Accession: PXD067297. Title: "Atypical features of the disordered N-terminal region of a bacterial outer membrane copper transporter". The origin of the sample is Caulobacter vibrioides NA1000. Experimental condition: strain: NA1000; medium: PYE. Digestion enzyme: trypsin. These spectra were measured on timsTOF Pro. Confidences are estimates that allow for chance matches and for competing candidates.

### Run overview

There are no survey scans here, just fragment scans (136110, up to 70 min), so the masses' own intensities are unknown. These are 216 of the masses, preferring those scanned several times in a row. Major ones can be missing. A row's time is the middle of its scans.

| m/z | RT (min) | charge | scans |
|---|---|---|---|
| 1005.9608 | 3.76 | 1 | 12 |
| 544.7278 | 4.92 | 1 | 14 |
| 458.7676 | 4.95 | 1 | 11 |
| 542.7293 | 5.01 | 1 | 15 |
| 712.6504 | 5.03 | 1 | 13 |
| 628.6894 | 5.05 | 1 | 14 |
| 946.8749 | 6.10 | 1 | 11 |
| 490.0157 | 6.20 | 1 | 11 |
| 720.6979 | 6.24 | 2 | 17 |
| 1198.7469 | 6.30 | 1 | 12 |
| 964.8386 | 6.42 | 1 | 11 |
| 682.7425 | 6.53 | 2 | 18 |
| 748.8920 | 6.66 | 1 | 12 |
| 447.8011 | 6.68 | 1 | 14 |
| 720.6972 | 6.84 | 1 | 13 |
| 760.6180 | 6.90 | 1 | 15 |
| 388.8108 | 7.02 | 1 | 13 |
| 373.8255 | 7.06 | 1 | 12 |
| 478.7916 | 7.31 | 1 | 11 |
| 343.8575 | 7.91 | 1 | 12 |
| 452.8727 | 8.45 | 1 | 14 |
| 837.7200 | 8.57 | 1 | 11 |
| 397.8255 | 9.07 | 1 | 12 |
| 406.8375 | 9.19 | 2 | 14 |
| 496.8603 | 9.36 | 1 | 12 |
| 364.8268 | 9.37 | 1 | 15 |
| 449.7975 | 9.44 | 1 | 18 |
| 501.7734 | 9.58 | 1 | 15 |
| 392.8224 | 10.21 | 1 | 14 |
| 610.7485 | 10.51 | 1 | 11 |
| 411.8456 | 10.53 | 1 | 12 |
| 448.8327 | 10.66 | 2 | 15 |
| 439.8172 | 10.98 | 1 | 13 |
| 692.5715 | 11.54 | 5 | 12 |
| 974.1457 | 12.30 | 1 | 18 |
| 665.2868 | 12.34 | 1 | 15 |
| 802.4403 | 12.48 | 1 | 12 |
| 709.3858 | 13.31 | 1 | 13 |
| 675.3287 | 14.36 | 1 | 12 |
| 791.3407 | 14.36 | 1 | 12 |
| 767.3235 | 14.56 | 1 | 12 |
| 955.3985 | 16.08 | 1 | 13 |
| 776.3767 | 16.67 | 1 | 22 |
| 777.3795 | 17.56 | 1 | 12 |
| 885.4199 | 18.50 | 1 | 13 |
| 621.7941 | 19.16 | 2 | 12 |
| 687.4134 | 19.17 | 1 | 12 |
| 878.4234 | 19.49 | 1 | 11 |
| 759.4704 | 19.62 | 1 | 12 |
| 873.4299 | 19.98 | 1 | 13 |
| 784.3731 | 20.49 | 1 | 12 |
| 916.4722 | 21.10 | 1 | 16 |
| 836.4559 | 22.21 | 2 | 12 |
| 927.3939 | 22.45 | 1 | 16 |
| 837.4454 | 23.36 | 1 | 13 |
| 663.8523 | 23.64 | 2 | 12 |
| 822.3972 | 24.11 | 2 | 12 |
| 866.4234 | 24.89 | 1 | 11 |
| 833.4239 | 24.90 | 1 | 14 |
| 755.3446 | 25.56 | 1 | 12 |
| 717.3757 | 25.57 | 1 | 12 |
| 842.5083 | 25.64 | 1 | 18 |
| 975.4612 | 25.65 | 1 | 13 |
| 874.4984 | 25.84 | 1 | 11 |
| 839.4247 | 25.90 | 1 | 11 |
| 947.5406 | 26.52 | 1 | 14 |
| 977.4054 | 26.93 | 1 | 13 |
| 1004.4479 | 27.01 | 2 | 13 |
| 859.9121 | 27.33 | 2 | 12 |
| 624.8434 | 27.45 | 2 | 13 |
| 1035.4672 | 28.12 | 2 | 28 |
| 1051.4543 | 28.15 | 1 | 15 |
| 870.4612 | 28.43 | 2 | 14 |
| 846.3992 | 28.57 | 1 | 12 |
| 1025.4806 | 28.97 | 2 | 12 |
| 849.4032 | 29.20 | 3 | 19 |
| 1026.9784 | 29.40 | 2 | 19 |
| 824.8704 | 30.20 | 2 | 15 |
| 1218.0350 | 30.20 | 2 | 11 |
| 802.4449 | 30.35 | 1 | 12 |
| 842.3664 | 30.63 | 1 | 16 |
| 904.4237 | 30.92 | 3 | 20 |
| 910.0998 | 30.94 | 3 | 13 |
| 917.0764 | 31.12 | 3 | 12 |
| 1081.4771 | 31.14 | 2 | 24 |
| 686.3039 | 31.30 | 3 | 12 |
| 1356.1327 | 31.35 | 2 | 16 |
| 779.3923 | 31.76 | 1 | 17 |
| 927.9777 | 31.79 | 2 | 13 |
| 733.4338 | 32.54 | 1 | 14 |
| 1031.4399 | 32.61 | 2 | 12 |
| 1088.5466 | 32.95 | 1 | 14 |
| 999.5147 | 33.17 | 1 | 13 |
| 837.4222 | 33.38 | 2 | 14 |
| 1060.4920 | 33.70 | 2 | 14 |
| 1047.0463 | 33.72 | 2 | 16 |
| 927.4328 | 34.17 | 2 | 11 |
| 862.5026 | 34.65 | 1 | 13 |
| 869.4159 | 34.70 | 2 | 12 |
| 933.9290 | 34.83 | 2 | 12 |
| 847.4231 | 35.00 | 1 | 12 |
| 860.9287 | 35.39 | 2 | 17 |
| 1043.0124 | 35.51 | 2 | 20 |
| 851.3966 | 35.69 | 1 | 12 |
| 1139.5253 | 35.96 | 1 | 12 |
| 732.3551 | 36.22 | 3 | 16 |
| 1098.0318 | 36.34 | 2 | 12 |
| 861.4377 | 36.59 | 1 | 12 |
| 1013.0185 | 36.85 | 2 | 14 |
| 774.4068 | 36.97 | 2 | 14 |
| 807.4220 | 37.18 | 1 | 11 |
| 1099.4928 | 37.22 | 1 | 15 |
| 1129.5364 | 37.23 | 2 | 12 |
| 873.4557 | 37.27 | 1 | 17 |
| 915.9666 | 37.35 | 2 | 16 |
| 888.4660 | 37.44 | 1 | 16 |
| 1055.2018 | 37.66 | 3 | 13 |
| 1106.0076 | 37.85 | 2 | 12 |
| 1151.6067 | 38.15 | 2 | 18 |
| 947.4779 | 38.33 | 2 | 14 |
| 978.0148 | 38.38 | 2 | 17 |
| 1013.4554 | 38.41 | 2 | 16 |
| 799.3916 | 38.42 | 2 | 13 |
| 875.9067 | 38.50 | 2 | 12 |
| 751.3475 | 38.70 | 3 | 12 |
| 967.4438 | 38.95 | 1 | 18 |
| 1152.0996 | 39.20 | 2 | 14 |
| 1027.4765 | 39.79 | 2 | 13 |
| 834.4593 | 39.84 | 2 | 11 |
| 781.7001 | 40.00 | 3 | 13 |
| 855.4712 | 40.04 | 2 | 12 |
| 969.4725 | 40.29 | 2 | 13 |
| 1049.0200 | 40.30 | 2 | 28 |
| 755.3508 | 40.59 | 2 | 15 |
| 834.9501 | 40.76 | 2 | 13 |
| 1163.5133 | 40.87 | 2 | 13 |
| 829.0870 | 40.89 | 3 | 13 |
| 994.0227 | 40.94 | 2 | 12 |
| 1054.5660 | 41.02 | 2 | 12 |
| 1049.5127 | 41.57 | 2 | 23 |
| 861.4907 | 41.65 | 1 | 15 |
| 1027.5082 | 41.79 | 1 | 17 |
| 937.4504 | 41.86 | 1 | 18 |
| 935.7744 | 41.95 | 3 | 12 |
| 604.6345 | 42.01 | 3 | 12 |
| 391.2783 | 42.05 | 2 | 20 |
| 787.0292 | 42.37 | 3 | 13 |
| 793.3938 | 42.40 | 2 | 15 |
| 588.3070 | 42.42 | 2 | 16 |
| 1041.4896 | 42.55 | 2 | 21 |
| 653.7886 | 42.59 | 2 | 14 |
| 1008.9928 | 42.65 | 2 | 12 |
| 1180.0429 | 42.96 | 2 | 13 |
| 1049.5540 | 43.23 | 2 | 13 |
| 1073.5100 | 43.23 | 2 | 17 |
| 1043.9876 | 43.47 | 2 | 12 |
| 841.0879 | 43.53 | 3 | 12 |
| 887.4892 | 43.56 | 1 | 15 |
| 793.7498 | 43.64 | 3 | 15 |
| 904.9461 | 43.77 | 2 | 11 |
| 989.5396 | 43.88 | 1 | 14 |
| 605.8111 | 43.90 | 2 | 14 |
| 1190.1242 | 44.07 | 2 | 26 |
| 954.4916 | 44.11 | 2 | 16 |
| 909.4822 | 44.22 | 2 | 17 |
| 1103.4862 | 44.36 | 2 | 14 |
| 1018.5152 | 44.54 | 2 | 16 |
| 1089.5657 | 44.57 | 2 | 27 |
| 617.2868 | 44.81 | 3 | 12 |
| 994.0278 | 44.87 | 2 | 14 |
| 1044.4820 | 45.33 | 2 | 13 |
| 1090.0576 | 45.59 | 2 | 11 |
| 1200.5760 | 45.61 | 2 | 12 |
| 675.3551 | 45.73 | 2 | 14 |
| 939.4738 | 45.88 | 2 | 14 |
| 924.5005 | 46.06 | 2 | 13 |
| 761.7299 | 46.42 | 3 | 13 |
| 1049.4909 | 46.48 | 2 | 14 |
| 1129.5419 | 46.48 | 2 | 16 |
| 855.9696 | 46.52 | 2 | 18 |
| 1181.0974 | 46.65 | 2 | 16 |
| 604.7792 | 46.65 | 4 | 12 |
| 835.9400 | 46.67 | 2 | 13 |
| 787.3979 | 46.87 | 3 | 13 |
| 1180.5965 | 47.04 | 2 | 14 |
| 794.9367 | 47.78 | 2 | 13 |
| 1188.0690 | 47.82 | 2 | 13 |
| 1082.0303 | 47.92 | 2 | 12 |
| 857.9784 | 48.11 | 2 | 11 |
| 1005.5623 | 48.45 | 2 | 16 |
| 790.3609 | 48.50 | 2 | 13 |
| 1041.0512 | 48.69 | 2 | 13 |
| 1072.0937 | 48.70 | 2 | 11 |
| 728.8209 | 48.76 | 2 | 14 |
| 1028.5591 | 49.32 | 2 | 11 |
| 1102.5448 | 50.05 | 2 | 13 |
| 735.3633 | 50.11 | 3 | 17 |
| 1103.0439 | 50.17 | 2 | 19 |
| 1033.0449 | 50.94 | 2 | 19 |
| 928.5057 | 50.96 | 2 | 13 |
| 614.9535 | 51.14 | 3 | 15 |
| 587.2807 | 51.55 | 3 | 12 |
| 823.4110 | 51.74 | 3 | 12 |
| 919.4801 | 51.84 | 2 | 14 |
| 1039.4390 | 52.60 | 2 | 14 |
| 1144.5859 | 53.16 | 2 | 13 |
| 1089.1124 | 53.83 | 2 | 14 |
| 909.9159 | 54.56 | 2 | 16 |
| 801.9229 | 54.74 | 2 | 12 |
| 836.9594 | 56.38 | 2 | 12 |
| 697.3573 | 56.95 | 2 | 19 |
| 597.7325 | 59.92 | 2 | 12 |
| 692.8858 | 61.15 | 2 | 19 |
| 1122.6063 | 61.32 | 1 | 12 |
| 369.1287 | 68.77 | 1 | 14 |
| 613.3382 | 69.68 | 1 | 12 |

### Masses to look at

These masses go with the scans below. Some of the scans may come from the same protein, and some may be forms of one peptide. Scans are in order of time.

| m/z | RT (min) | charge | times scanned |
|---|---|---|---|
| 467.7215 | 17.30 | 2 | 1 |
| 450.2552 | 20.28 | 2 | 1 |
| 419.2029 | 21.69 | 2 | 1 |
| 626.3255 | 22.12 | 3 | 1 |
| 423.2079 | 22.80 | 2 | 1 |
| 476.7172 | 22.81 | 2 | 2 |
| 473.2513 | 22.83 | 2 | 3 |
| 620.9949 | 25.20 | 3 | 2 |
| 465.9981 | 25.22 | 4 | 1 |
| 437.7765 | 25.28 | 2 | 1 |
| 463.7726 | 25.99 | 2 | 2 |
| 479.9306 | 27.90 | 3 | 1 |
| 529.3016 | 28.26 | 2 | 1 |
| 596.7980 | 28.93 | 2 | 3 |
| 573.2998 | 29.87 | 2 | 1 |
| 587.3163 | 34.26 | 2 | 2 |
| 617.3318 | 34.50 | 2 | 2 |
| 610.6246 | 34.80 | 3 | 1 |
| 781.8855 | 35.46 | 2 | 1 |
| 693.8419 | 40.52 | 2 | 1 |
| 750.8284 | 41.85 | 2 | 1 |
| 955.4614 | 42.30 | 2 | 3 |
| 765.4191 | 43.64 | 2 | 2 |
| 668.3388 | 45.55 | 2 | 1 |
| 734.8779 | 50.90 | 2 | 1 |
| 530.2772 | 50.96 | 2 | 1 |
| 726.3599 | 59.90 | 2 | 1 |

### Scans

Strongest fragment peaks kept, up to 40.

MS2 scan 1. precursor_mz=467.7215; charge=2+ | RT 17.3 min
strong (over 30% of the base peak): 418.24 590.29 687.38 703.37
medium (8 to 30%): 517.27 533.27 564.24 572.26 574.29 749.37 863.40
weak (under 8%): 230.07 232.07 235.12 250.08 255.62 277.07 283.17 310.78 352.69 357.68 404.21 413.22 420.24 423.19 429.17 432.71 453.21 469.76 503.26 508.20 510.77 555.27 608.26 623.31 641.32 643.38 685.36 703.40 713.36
Best candidate: AC[Carbamidomethyl]LGDGVSR
Posterior probability: 0.99
Annotated peaks: {"b2+": 232.07, "y4+": 418.24, "y5+": 533.27, "y6+": 590.29, "y7-H2O+": 685.36, "y7+": 703.37, "y8+": 863.40}

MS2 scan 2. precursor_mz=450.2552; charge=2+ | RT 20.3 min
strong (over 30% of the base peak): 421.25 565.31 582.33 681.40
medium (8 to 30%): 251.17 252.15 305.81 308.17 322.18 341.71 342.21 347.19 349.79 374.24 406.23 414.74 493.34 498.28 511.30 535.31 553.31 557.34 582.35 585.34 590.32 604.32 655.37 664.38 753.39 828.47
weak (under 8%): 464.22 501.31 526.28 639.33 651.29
Best candidate: AFVAHLNK
Posterior probability: 0.99
Annotated peaks: {"int(VAH)": 308.17, "y3+": 374.24, "y7-NH3++": 406.23, "y7++": 414.74, "int(VAHL)": 421.25, "y4+": 511.30, "b5+": 526.28, "y5-NH3+": 565.31, "y5+": 582.33, "y6-NH3+": 664.38, "y6+": 681.40, "b7+": 753.39, "y7+": 828.47}

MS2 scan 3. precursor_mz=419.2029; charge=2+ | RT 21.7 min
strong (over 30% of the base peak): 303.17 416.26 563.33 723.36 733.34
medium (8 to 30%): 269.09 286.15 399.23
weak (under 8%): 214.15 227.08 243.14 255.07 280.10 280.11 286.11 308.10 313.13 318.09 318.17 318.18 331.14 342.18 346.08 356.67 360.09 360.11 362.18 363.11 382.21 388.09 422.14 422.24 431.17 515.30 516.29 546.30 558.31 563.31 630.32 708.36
Best candidate: NC[Carbamidomethyl]FIGAR
Posterior probability: 0.95
Annotated peaks: {"y3-NH3+": 286.15, "y3+": 303.17, "int(C[Carbamidomethyl]F)": 308.10, "int(FIG)": 318.18, "y6++": 362.18, "y4-NH3+": 399.23, "y4+": 416.26, "b3+": 422.14, "y5-NH3+": 546.30, "y5+": 563.33, "y6+": 723.36}

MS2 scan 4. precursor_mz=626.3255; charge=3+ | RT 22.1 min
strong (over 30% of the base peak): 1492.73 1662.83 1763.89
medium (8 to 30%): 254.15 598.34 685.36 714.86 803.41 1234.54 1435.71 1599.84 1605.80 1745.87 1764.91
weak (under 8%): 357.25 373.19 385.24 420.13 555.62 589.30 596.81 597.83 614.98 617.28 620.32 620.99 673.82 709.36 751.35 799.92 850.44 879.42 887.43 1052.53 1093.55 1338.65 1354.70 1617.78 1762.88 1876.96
Best candidate: LTGIGPM[Oxidation]VGHNVSHSNIK
Posterior probability: 0.99
Annotated peaks: {"b3-H2O+": 254.15, "b4+": 385.24, "b12++": 596.81, "y5+": 598.34, "prec-H2O+++": 620.32, "y6+": 685.36, "y13-H2O++": 709.36, "y15++": 803.41, "b11+": 1093.55, "y12+": 1338.65, "y13+": 1435.71, "y14+": 1492.73, "y15+": 1605.80, "b16+": 1617.78, "y16+": 1662.83, "y17-H2O+": 1745.87, "y17+": 1763.89, "prec+": 1876.96}

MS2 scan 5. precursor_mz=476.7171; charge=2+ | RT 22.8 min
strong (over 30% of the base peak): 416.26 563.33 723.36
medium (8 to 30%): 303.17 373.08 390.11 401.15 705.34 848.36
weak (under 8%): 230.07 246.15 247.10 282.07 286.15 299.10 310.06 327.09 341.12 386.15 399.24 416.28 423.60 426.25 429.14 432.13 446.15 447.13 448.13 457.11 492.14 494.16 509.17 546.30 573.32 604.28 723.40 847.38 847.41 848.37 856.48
Against scan 3, the neutral mass is about 115.03 Da heavier. The peaks in common include that scan's y3+, y4+, y5+ and y6+.
Best candidate: DNC[Carbamidomethyl]FIGAR
Posterior probability: 0.99
Annotated peaks: {"b2+": 230.07, "y3-NH3+": 286.15, "y3+": 303.17, "b3-NH3+": 373.08, "b3+": 390.11, "y4-NH3+": 399.24, "y4+": 416.26, "y5-NH3+": 546.30, "y5+": 563.33, "y6+": 723.36}

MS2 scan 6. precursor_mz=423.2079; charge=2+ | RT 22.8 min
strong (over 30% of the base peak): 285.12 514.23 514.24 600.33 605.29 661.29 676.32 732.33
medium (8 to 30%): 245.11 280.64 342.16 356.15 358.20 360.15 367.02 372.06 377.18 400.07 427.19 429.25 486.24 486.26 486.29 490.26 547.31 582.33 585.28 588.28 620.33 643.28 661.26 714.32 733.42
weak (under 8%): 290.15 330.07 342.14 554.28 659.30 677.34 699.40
Best candidate: IAFSAAHE
Posterior probability: 0.99
Annotated peaks: {"y2+": 285.12, "y3+": 356.15, "int(AFSA)": 377.18, "y4+": 427.19, "b5+": 490.26, "y5+": 514.23, "y6-H2O+": 643.28, "y6+": 661.29, "y7-H2O+": 714.32, "y7+": 732.33}

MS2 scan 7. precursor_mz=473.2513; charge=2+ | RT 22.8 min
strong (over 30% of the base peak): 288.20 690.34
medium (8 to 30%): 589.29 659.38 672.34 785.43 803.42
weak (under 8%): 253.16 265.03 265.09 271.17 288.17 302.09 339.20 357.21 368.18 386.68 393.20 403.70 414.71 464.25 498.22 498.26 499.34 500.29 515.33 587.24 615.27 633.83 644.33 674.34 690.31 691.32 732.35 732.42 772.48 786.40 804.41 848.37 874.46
Best candidate: AALTDADIR
Posterior probability: 0.99
Annotated peaks: {"y2-NH3+": 271.17, "y2+": 288.20, "int(DAD)": 302.09, "b4-H2O+": 339.20, "b4+": 357.21, "prec-H2O++": 464.25, "y5+": 589.29, "y6+": 690.34, "y7-NH3+": 786.40, "y7+": 803.42, "y8+": 874.46}

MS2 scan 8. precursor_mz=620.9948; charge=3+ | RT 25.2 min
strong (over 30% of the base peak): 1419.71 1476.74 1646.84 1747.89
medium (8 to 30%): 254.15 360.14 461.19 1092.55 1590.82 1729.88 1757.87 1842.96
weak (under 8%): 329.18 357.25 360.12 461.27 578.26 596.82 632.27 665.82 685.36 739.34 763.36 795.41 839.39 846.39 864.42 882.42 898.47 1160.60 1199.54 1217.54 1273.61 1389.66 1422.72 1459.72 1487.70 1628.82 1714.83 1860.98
Compared with scan 4, this peptide measures about 15.99 Da lighter. The peaks in common include that scan's y6+. Shifted by that mass, divided by the ion's charge: scan 4's y13+ to 1419.71, y14+ to 1476.74, y15++ to 795.41, y16+ to 1646.84, y17+ to 1747.89.
Best candidate: LTGIGPMVGHNVSHSNIK
Posterior probability: 0.99
Annotated peaks: {"b3-H2O+": 254.15, "int(TGIG)": 329.18, "y4+": 461.27, "y6+": 685.36, "y15++": 795.41, "y8+": 898.47, "y10+": 1092.55, "y13+": 1419.71, "y14-NH3+": 1459.72, "y14+": 1476.74, "y16-H2O+": 1628.82, "y16+": 1646.84, "y17-H2O+": 1729.88, "y17+": 1747.89, "prec+": 1860.98}

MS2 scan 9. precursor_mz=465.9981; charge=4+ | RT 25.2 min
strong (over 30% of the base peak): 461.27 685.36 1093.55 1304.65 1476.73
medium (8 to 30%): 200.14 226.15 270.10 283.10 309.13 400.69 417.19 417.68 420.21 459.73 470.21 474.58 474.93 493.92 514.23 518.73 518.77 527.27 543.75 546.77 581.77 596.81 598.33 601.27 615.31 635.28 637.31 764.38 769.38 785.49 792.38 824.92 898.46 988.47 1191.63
The same neutral mass as scan 8, at another charge and at about the same time. Shared peaks include scan 8's y4+, y6+, y8+ and y14+.
Best candidate: LTGIGPMVGHNVSHSNIK
Posterior probability: 0.90
Annotated peaks: {"int(GHN)": 309.13, "y4+": 461.27, "y10++": 546.77, "y5+": 598.33, "y6+": 685.36, "b16-H2O++": 792.38, "y8+": 898.46, "y11+": 1191.63, "y12-H2O+": 1304.65, "y14+": 1476.73}

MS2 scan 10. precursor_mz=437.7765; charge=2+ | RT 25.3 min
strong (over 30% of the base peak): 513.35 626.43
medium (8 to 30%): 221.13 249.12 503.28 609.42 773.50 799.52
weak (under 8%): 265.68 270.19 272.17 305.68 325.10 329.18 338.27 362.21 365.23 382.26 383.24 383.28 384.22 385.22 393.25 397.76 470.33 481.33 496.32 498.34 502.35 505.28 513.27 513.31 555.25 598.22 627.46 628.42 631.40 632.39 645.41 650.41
Best candidate: TFLLRPK
Posterior probability: 0.95
Annotated peaks: {"a2+": 221.13, "b2+": 249.12, "b3+": 362.21, "y3-H2O+": 382.26, "y3-NH3+": 383.24, "int(LLR)": 383.28, "y4-NH3+": 496.32, "y4+": 513.35, "y5-NH3+": 609.42, "y5+": 626.43, "b5+": 631.40, "y6+": 773.50}

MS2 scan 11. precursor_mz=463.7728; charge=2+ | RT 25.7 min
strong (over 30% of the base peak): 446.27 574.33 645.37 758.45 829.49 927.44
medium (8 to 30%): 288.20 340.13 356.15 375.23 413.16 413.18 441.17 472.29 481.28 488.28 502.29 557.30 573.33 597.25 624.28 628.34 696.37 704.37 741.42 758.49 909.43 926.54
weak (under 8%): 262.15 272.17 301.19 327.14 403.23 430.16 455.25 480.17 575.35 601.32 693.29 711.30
Best candidate: PALAQALSR
Posterior probability: 0.99
Annotated peaks: {"y2+": 262.15, "y3+": 375.23, "y4+": 446.27, "prec-NH3++": 455.25, "b5+": 481.28, "y5-NH3+": 557.30, "y5+": 574.33, "y6-NH3+": 628.34, "y6+": 645.37, "y7-NH3+": 741.42, "y7+": 758.45, "y8+": 829.49, "prec+": 926.54}

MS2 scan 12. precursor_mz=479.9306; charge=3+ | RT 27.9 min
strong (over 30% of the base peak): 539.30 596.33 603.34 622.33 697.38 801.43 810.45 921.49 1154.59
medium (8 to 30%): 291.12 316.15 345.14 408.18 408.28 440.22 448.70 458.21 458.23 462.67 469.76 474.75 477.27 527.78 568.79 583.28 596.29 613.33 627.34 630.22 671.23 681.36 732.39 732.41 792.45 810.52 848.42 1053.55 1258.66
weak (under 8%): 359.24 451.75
Best candidate: LAVTDQLTGLHNR
Posterior probability: 0.99
Annotated peaks: {"int(TDQ)": 345.14, "int(TDQL)": 458.23, "y8++": 469.76, "y4+": 539.30, "y10-H2O++": 568.79, "y5+": 596.33, "y11++": 627.34, "y6+": 697.38, "y7-H2O+": 792.45, "y7+": 810.45, "y8-NH3+": 921.49, "y9+": 1053.55, "y10+": 1154.59}

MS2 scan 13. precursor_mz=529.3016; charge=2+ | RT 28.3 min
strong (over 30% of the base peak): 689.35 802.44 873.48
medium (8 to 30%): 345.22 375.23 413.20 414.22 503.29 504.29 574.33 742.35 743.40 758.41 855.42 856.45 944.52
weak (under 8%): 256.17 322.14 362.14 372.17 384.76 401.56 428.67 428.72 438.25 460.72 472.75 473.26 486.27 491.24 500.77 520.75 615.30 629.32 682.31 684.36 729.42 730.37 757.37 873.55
Best candidate: LAALDAQSLR
Posterior probability: 0.99
Annotated peaks: {"b3+": 256.17, "y3+": 375.23, "y4-NH3+": 486.27, "y4+": 503.29, "y5+": 574.33, "y6+": 689.35, "y7+": 802.44, "y8-NH3+": 856.45, "y8+": 873.48, "y9+": 944.52}

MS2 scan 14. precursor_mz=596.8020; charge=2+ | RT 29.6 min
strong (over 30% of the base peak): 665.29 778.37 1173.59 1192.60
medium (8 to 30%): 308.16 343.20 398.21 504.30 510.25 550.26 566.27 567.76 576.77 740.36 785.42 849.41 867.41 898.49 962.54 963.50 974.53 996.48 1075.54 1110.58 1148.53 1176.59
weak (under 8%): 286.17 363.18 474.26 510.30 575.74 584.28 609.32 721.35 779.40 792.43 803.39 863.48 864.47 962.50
Best candidate: PVGAQMVFSEK
Posterior probability: 0.90
Annotated peaks: {"y3+": 363.18, "y4+": 510.25, "b6-H2O+": 566.27, "b6+": 584.28, "y5+": 609.32, "y6+": 740.36, "y9+": 996.48, "prec+": 1192.60}

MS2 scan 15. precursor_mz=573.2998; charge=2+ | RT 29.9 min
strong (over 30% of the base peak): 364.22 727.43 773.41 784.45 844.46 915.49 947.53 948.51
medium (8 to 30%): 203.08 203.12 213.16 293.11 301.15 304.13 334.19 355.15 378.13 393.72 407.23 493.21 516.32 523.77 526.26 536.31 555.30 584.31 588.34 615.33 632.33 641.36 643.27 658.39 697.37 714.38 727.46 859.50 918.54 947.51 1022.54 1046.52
Best candidate: VMAADAAELVR
Posterior probability: 0.99
Annotated peaks: {"a2+": 203.12, "y4+": 516.32, "y10++": 523.77, "y6-NH3+": 641.36, "y6+": 658.39, "y7+": 773.41, "y8+": 844.46, "y9+": 915.49, "y10+": 1046.52}

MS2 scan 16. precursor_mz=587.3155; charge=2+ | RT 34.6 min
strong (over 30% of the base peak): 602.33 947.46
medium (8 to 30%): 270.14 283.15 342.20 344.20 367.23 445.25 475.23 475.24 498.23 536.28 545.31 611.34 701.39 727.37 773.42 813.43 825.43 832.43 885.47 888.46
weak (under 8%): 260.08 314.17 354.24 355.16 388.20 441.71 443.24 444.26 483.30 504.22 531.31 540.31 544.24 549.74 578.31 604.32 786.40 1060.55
Best candidate: LIDMVGEQLR
Posterior probability: 0.99
Annotated peaks: {"b3+": 342.20, "y4+": 545.31, "prec-H2O++": 578.31, "y5+": 602.33, "y6+": 701.39, "y7+": 832.43, "y8+": 947.46, "y9+": 1060.55}

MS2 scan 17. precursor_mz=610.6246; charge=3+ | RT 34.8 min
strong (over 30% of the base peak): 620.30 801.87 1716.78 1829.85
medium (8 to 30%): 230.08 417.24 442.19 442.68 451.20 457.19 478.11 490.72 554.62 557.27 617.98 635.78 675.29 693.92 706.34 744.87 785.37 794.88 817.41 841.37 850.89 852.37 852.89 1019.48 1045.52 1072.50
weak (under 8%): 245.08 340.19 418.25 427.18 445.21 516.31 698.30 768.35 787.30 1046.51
Best candidate: INDTFGHDIGDEVLRE
Posterior probability: 0.85
Annotated peaks: {"b4-NH3+": 427.18, "y4+": 516.31, "y11++": 620.30, "b13-H2O++": 698.30, "b7+": 785.37, "y14++": 801.87, "y7+": 817.41, "y9+": 1045.52, "y15+": 1716.78}

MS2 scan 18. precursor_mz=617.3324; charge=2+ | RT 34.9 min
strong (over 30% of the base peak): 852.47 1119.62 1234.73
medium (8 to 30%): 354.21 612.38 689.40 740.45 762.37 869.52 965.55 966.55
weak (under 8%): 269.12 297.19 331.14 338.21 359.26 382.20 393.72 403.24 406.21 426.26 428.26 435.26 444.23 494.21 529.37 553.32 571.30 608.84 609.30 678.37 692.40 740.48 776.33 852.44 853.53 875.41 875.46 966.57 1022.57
Best candidate: GGPGLYC[Carbamidomethyl]AVIVK
Posterior probability: 0.99
Annotated peaks: {"b4+": 269.12, "int(C[Carbamidomethyl]AV)": 331.14, "a5+": 354.21, "y3+": 359.26, "b5+": 382.20, "int(C[Carbamidomethyl]AVI)": 444.23, "int(GLYC[Carbamidomethyl])": 494.21, "y5+": 529.37, "y6+": 689.40, "b8+": 776.33, "y7+": 852.47, "b9+": 875.41, "y8+": 965.55, "y8+ 13C": 966.55, "y9+": 1022.57, "y10+": 1119.62}

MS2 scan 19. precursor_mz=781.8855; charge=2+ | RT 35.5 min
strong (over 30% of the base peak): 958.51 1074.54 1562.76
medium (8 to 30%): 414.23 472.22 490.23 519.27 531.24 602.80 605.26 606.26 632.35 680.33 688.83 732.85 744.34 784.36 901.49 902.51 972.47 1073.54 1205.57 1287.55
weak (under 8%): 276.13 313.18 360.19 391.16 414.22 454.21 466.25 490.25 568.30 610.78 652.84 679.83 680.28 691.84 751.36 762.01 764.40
Best candidate: VSTAMDGPTALAMAAR
Posterior probability: 0.90
Annotated peaks: {"b5-H2O+": 472.22, "b5+": 490.23, "y5+": 519.27, "y12++": 602.80, "b6+": 605.26, "y6+": 632.35, "y14-H2O++": 679.83, "y14++": 688.83, "y9+": 901.49, "y10+": 958.51, "y11+": 1073.54, "prec+": 1562.76}

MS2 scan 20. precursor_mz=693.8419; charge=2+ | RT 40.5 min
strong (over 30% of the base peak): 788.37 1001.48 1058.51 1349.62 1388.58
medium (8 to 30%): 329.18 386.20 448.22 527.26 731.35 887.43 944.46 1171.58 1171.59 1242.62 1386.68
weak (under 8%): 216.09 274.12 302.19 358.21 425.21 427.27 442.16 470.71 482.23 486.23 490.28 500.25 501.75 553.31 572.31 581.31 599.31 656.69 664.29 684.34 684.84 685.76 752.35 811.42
Best candidate: SGALGGGVGPWWDK
Posterior probability: 0.99
Annotated peaks: {"b3+": 216.09, "b4+": 329.18, "a5+": 358.21, "b5+": 386.20, "b6-H2O+": 425.21, "y3+": 448.22, "b7-H2O+": 482.23, "b7+": 500.25, "b8-H2O+": 581.31, "b8+": 599.31, "prec-H2O++": 684.84, "y5+": 731.35, "y6+": 788.37, "y7+": 887.43, "y8+": 944.46, "y9+": 1001.48, "y10+": 1058.51, "y11+": 1171.59, "y12+": 1242.62, "prec+": 1386.68}

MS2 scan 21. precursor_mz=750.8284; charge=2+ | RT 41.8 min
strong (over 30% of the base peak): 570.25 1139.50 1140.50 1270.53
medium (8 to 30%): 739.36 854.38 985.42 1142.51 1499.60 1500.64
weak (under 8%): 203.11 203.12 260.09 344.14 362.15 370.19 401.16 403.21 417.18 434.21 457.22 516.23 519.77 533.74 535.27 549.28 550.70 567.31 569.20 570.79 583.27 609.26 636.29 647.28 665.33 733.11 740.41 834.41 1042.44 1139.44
Best candidate: VMMPGMDGFTVC[Carbamidomethyl]R
Posterior probability: 0.99
Annotated peaks: {"a2+": 203.12, "b3-H2O+": 344.14, "b3+": 362.15, "y3+": 434.21, "b5+": 516.23, "y4+": 535.27, "y10++": 570.25, "b6+": 647.28, "y6+": 739.36, "y7+": 854.38, "y8+": 985.42, "y9+": 1042.44, "y10+": 1139.50, "y11+": 1270.53, "prec+": 1500.64}

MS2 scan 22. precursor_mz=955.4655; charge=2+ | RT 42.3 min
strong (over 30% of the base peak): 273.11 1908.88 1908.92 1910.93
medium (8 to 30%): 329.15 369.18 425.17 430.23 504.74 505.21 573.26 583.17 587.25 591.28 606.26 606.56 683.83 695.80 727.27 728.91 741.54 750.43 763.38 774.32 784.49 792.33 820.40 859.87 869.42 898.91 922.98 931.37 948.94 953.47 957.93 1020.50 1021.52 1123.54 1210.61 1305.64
Best candidate: GTMVDTWVTVGSC[Carbamidomethyl]AQIGK
Posterior probability: 0.60
Annotated peaks: {"b6-H2O+": 587.25, "y7+": 763.38, "y8+": 820.40, "y10+": 1020.50, "y12+": 1305.64}

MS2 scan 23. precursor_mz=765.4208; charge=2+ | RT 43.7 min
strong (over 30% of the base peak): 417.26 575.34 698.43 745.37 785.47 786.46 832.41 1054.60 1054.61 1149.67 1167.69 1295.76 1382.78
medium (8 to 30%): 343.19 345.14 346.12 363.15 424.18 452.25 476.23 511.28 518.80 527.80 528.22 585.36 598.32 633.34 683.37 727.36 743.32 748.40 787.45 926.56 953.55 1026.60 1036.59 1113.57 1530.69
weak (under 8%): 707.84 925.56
Best candidate: RFLPALSPATLQSE
Posterior probability: 0.99
Annotated peaks: {"int(TLQ)": 343.19, "y3-H2O+": 345.14, "y3-NH3+": 346.12, "y3+": 363.15, "b3+": 417.26, "y4+": 476.23, "int(PATLQ)": 511.28, "b10-H2O++": 518.80, "b10++": 527.80, "b11-H2O++": 575.34, "b5+": 585.36, "int(PATLQS)": 598.32, "b13-NH3++": 683.37, "b6+": 698.43, "y7-H2O+": 727.36, "y7+": 745.37, "b7+": 785.47, "y8+": 832.41, "a9+": 925.56, "b9+": 953.55, "a10+": 1026.60, "b10-H2O+": 1036.59, "b10+": 1054.61, "y11+": 1113.57, "b11-H2O+": 1149.67, "b11+": 1167.69, "b12+": 1295.76, "b13+": 1382.78}

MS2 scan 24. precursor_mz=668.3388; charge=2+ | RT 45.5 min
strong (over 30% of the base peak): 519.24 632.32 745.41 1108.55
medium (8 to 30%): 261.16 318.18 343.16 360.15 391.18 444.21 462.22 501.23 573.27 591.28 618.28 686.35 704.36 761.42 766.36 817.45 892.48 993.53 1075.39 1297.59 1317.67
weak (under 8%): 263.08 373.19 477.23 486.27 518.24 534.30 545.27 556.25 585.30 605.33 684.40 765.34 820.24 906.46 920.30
Best candidate: GGLDTFLLGAKDE
Posterior probability: 0.99
Annotated peaks: {"int(FL)": 261.16, "b4+": 343.16, "y3+": 391.18, "b5+": 444.21, "y4+": 462.22, "int(LDTF)": 477.23, "y5-H2O+": 501.23, "y5+": 519.24, "b6-H2O+": 573.27, "b6+": 591.28, "y6+": 632.32, "b7-H2O+": 686.35, "b7+": 704.36, "y7+": 745.41, "b8+": 817.45, "y8+": 892.48, "y9+": 993.53, "y10+": 1108.55}

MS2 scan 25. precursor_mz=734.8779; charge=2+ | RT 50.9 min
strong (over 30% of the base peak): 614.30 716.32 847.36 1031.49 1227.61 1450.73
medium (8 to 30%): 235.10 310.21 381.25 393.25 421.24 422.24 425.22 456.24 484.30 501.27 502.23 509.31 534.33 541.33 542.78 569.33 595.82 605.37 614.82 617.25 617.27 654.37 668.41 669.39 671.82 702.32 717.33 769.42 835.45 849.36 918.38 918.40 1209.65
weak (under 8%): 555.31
Best candidate: QLPVLAMVDPDDR
Posterior probability: 0.99
Annotated peaks: {"int(LPV)": 310.21, "int(PVLA)": 381.25, "b4-NH3+": 421.24, "y4+": 502.23, "b5-NH3+": 534.33, "b6-NH3+": 605.37, "y11++": 614.30, "y5+": 617.25, "y6+": 716.32, "y7+": 847.36, "y8+": 918.40, "y9+": 1031.49, "y11+": 1227.61}

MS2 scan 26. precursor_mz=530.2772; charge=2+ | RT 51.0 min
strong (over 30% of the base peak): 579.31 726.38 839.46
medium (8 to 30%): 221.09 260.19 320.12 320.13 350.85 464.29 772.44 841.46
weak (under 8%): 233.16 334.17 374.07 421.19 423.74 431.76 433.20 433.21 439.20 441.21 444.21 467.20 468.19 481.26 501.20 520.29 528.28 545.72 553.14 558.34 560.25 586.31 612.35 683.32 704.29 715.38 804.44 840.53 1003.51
Best candidate: GYLFDGFLK
Posterior probability: 0.99
Annotated peaks: {"b2+": 221.09, "y2+": 260.19, "int(FDG)": 320.12, "b3+": 334.17, "y4+": 464.29, "y5+": 579.31, "y6+": 726.38, "y7+": 839.46}

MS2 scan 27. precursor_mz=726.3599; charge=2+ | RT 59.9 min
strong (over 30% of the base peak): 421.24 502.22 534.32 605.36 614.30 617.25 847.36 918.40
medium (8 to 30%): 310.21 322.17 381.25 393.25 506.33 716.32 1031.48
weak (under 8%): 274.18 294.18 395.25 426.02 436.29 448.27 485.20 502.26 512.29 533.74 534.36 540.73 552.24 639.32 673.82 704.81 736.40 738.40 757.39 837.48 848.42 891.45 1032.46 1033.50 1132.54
Against scan 25, the neutral mass is about 17.04 Da lighter. The peaks in common include scan 25's y4+, y5+, y6+, y7+, y8+, y9+ and y11++.
Best candidate: [Gln->pyro-Glu]-QLPVLAMVDPDDR
Posterior probability: 0.99
Annotated peaks: {"a3+": 294.18, "int(LPV)": 310.21, "b3+": 322.17, "int(PVLA)": 381.25, "a4+": 393.25, "b4+": 421.24, "y4-NH3+": 485.20, "y4+": 502.22, "a5+": 506.33, "int(PVLAM)": 512.29, "b5+": 534.32, "b6+": 605.36, "y11++": 614.30, "y5+": 617.25, "y6+": 716.32, "b7+": 736.40, "y7+": 847.36, "y8+": 918.40, "y9+": 1031.48}

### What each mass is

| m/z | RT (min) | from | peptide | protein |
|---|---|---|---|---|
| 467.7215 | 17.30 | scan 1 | AC[Carbamidomethyl]LGDGVSR | Xanthine and CO dehydrogenases maturation factor, XdhC/CoxF family (A0A0H3CE19) |
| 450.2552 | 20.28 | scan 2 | AFVAHLNK | DUF2336 domain-containing protein (A0A0H3CC06) |
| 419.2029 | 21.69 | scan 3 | NC[Carbamidomethyl]FIGAR | dapD |
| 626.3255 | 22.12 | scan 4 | LTGIGPM[Oxidation]VGHNVSHSNIK | rpmB |
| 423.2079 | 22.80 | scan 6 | IAFSAAHE | bioF |
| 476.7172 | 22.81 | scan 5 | DNC[Carbamidomethyl]FIGAR | dapD |
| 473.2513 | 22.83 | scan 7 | AALTDADIR | DUF2336 domain-containing protein (A0A0H3CC06) |
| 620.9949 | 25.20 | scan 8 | LTGIGPMVGHNVSHSNIK | rpmB |
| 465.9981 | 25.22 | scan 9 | LTGIGPMVGHNVSHSNIK | rpmB |
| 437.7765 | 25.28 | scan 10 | TFLLRPK | Xanthine and CO dehydrogenases maturation factor, XdhC/CoxF family (A0A0H3CE19) |
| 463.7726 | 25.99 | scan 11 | PALAQALSR | Xanthine and CO dehydrogenases maturation factor, XdhC/CoxF family (A0A0H3CE19) |
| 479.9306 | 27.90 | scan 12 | LAVTDQLTGLHNR | pleD |
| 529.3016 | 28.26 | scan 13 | LAALDAQSLR | bioF |
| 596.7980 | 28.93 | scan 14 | PVGAQMVFSEK | Xanthine and CO dehydrogenases maturation factor, XdhC/CoxF family (A0A0H3CE19) |
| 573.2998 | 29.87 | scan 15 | VMAADAAELVR | DUF2336 domain-containing protein (A0A0H3CC06) |
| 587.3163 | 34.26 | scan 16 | LIDMVGEQLR | DUF2336 domain-containing protein (A0A0H3CC06) |
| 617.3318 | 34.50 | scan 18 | GGPGLYC[Carbamidomethyl]AVIVK | dapD |
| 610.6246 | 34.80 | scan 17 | INDTFGHDIGDEVLRE | pleD |
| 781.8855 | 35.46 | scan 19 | VSTAMDGPTALAMAAR | pleD |
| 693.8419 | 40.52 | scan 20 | SGALGGGVGPWWDK | dapD |
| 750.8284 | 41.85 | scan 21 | VMMPGMDGFTVC[Carbamidomethyl]R | pleD |
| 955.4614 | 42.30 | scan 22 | GTMVDTWVTVGSC[Carbamidomethyl]AQIGK (uncertain) | dapD, if the peptide is right |
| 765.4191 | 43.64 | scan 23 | RFLPALSPATLQSE | rpmB |
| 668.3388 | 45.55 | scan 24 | GGLDTFLLGAKDE | rpmB |
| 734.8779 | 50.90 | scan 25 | QLPVLAMVDPDDR | pleD |
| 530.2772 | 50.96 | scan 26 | GYLFDGFLK | Zinc-finger protein (A0A0H3CDH3) |
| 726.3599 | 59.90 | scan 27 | [Gln->pyro-Glu]-QLPVLAMVDPDDR | pleD |

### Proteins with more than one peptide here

- Scans 1, 10, 11 and 14: 4 peptides of Xanthine and CO dehydrogenases maturation factor, XdhC/CoxF family (CCNA_03692, A0A0H3CE19). These scans cover residues 57-65, 83-93, 114-122 and 226-232 of its 360 residues.
- Scans 2, 7, 15 and 16: 4 peptides of DUF2336 domain-containing protein (CCNA_02408, A0A0H3CC06). These scans cover residues 6-14, 55-65, 194-203 and 244-251 of its 377 residues.
- Scans 3, 5, 18 and 20: 4 peptides of 2,3,4,5-tetrahydropyridine-2,6-dicarboxylate N-succinyltransferase (dapD, Q9ABE7). These scans cover residues 76-89, 184-191 and 247-258 of its 276 residues. Scan 22 may belong here too.
- Scans 4, 8, 9, 23 and 24: 3 peptides of Large ribosomal subunit protein bL28 (rpmB, B8H0R5). These scans cover residues 7-24, 28-41 and 63-75 of its 99 residues.
- Scans 6 and 13: 2 peptides of Putative 8-amino-7-oxononanoate synthase (bioF, B8GVE2). These scans cover residues 12-21 and 358-365 of its 384 residues.
- Scans 12, 17, 19, 21, 25 and 27: 5 peptides of Response regulator PleD (pleD, B8GZM2). These scans cover residues 29-44, 54-66, 225-237, 288-300 and 334-349 of its 454 residues.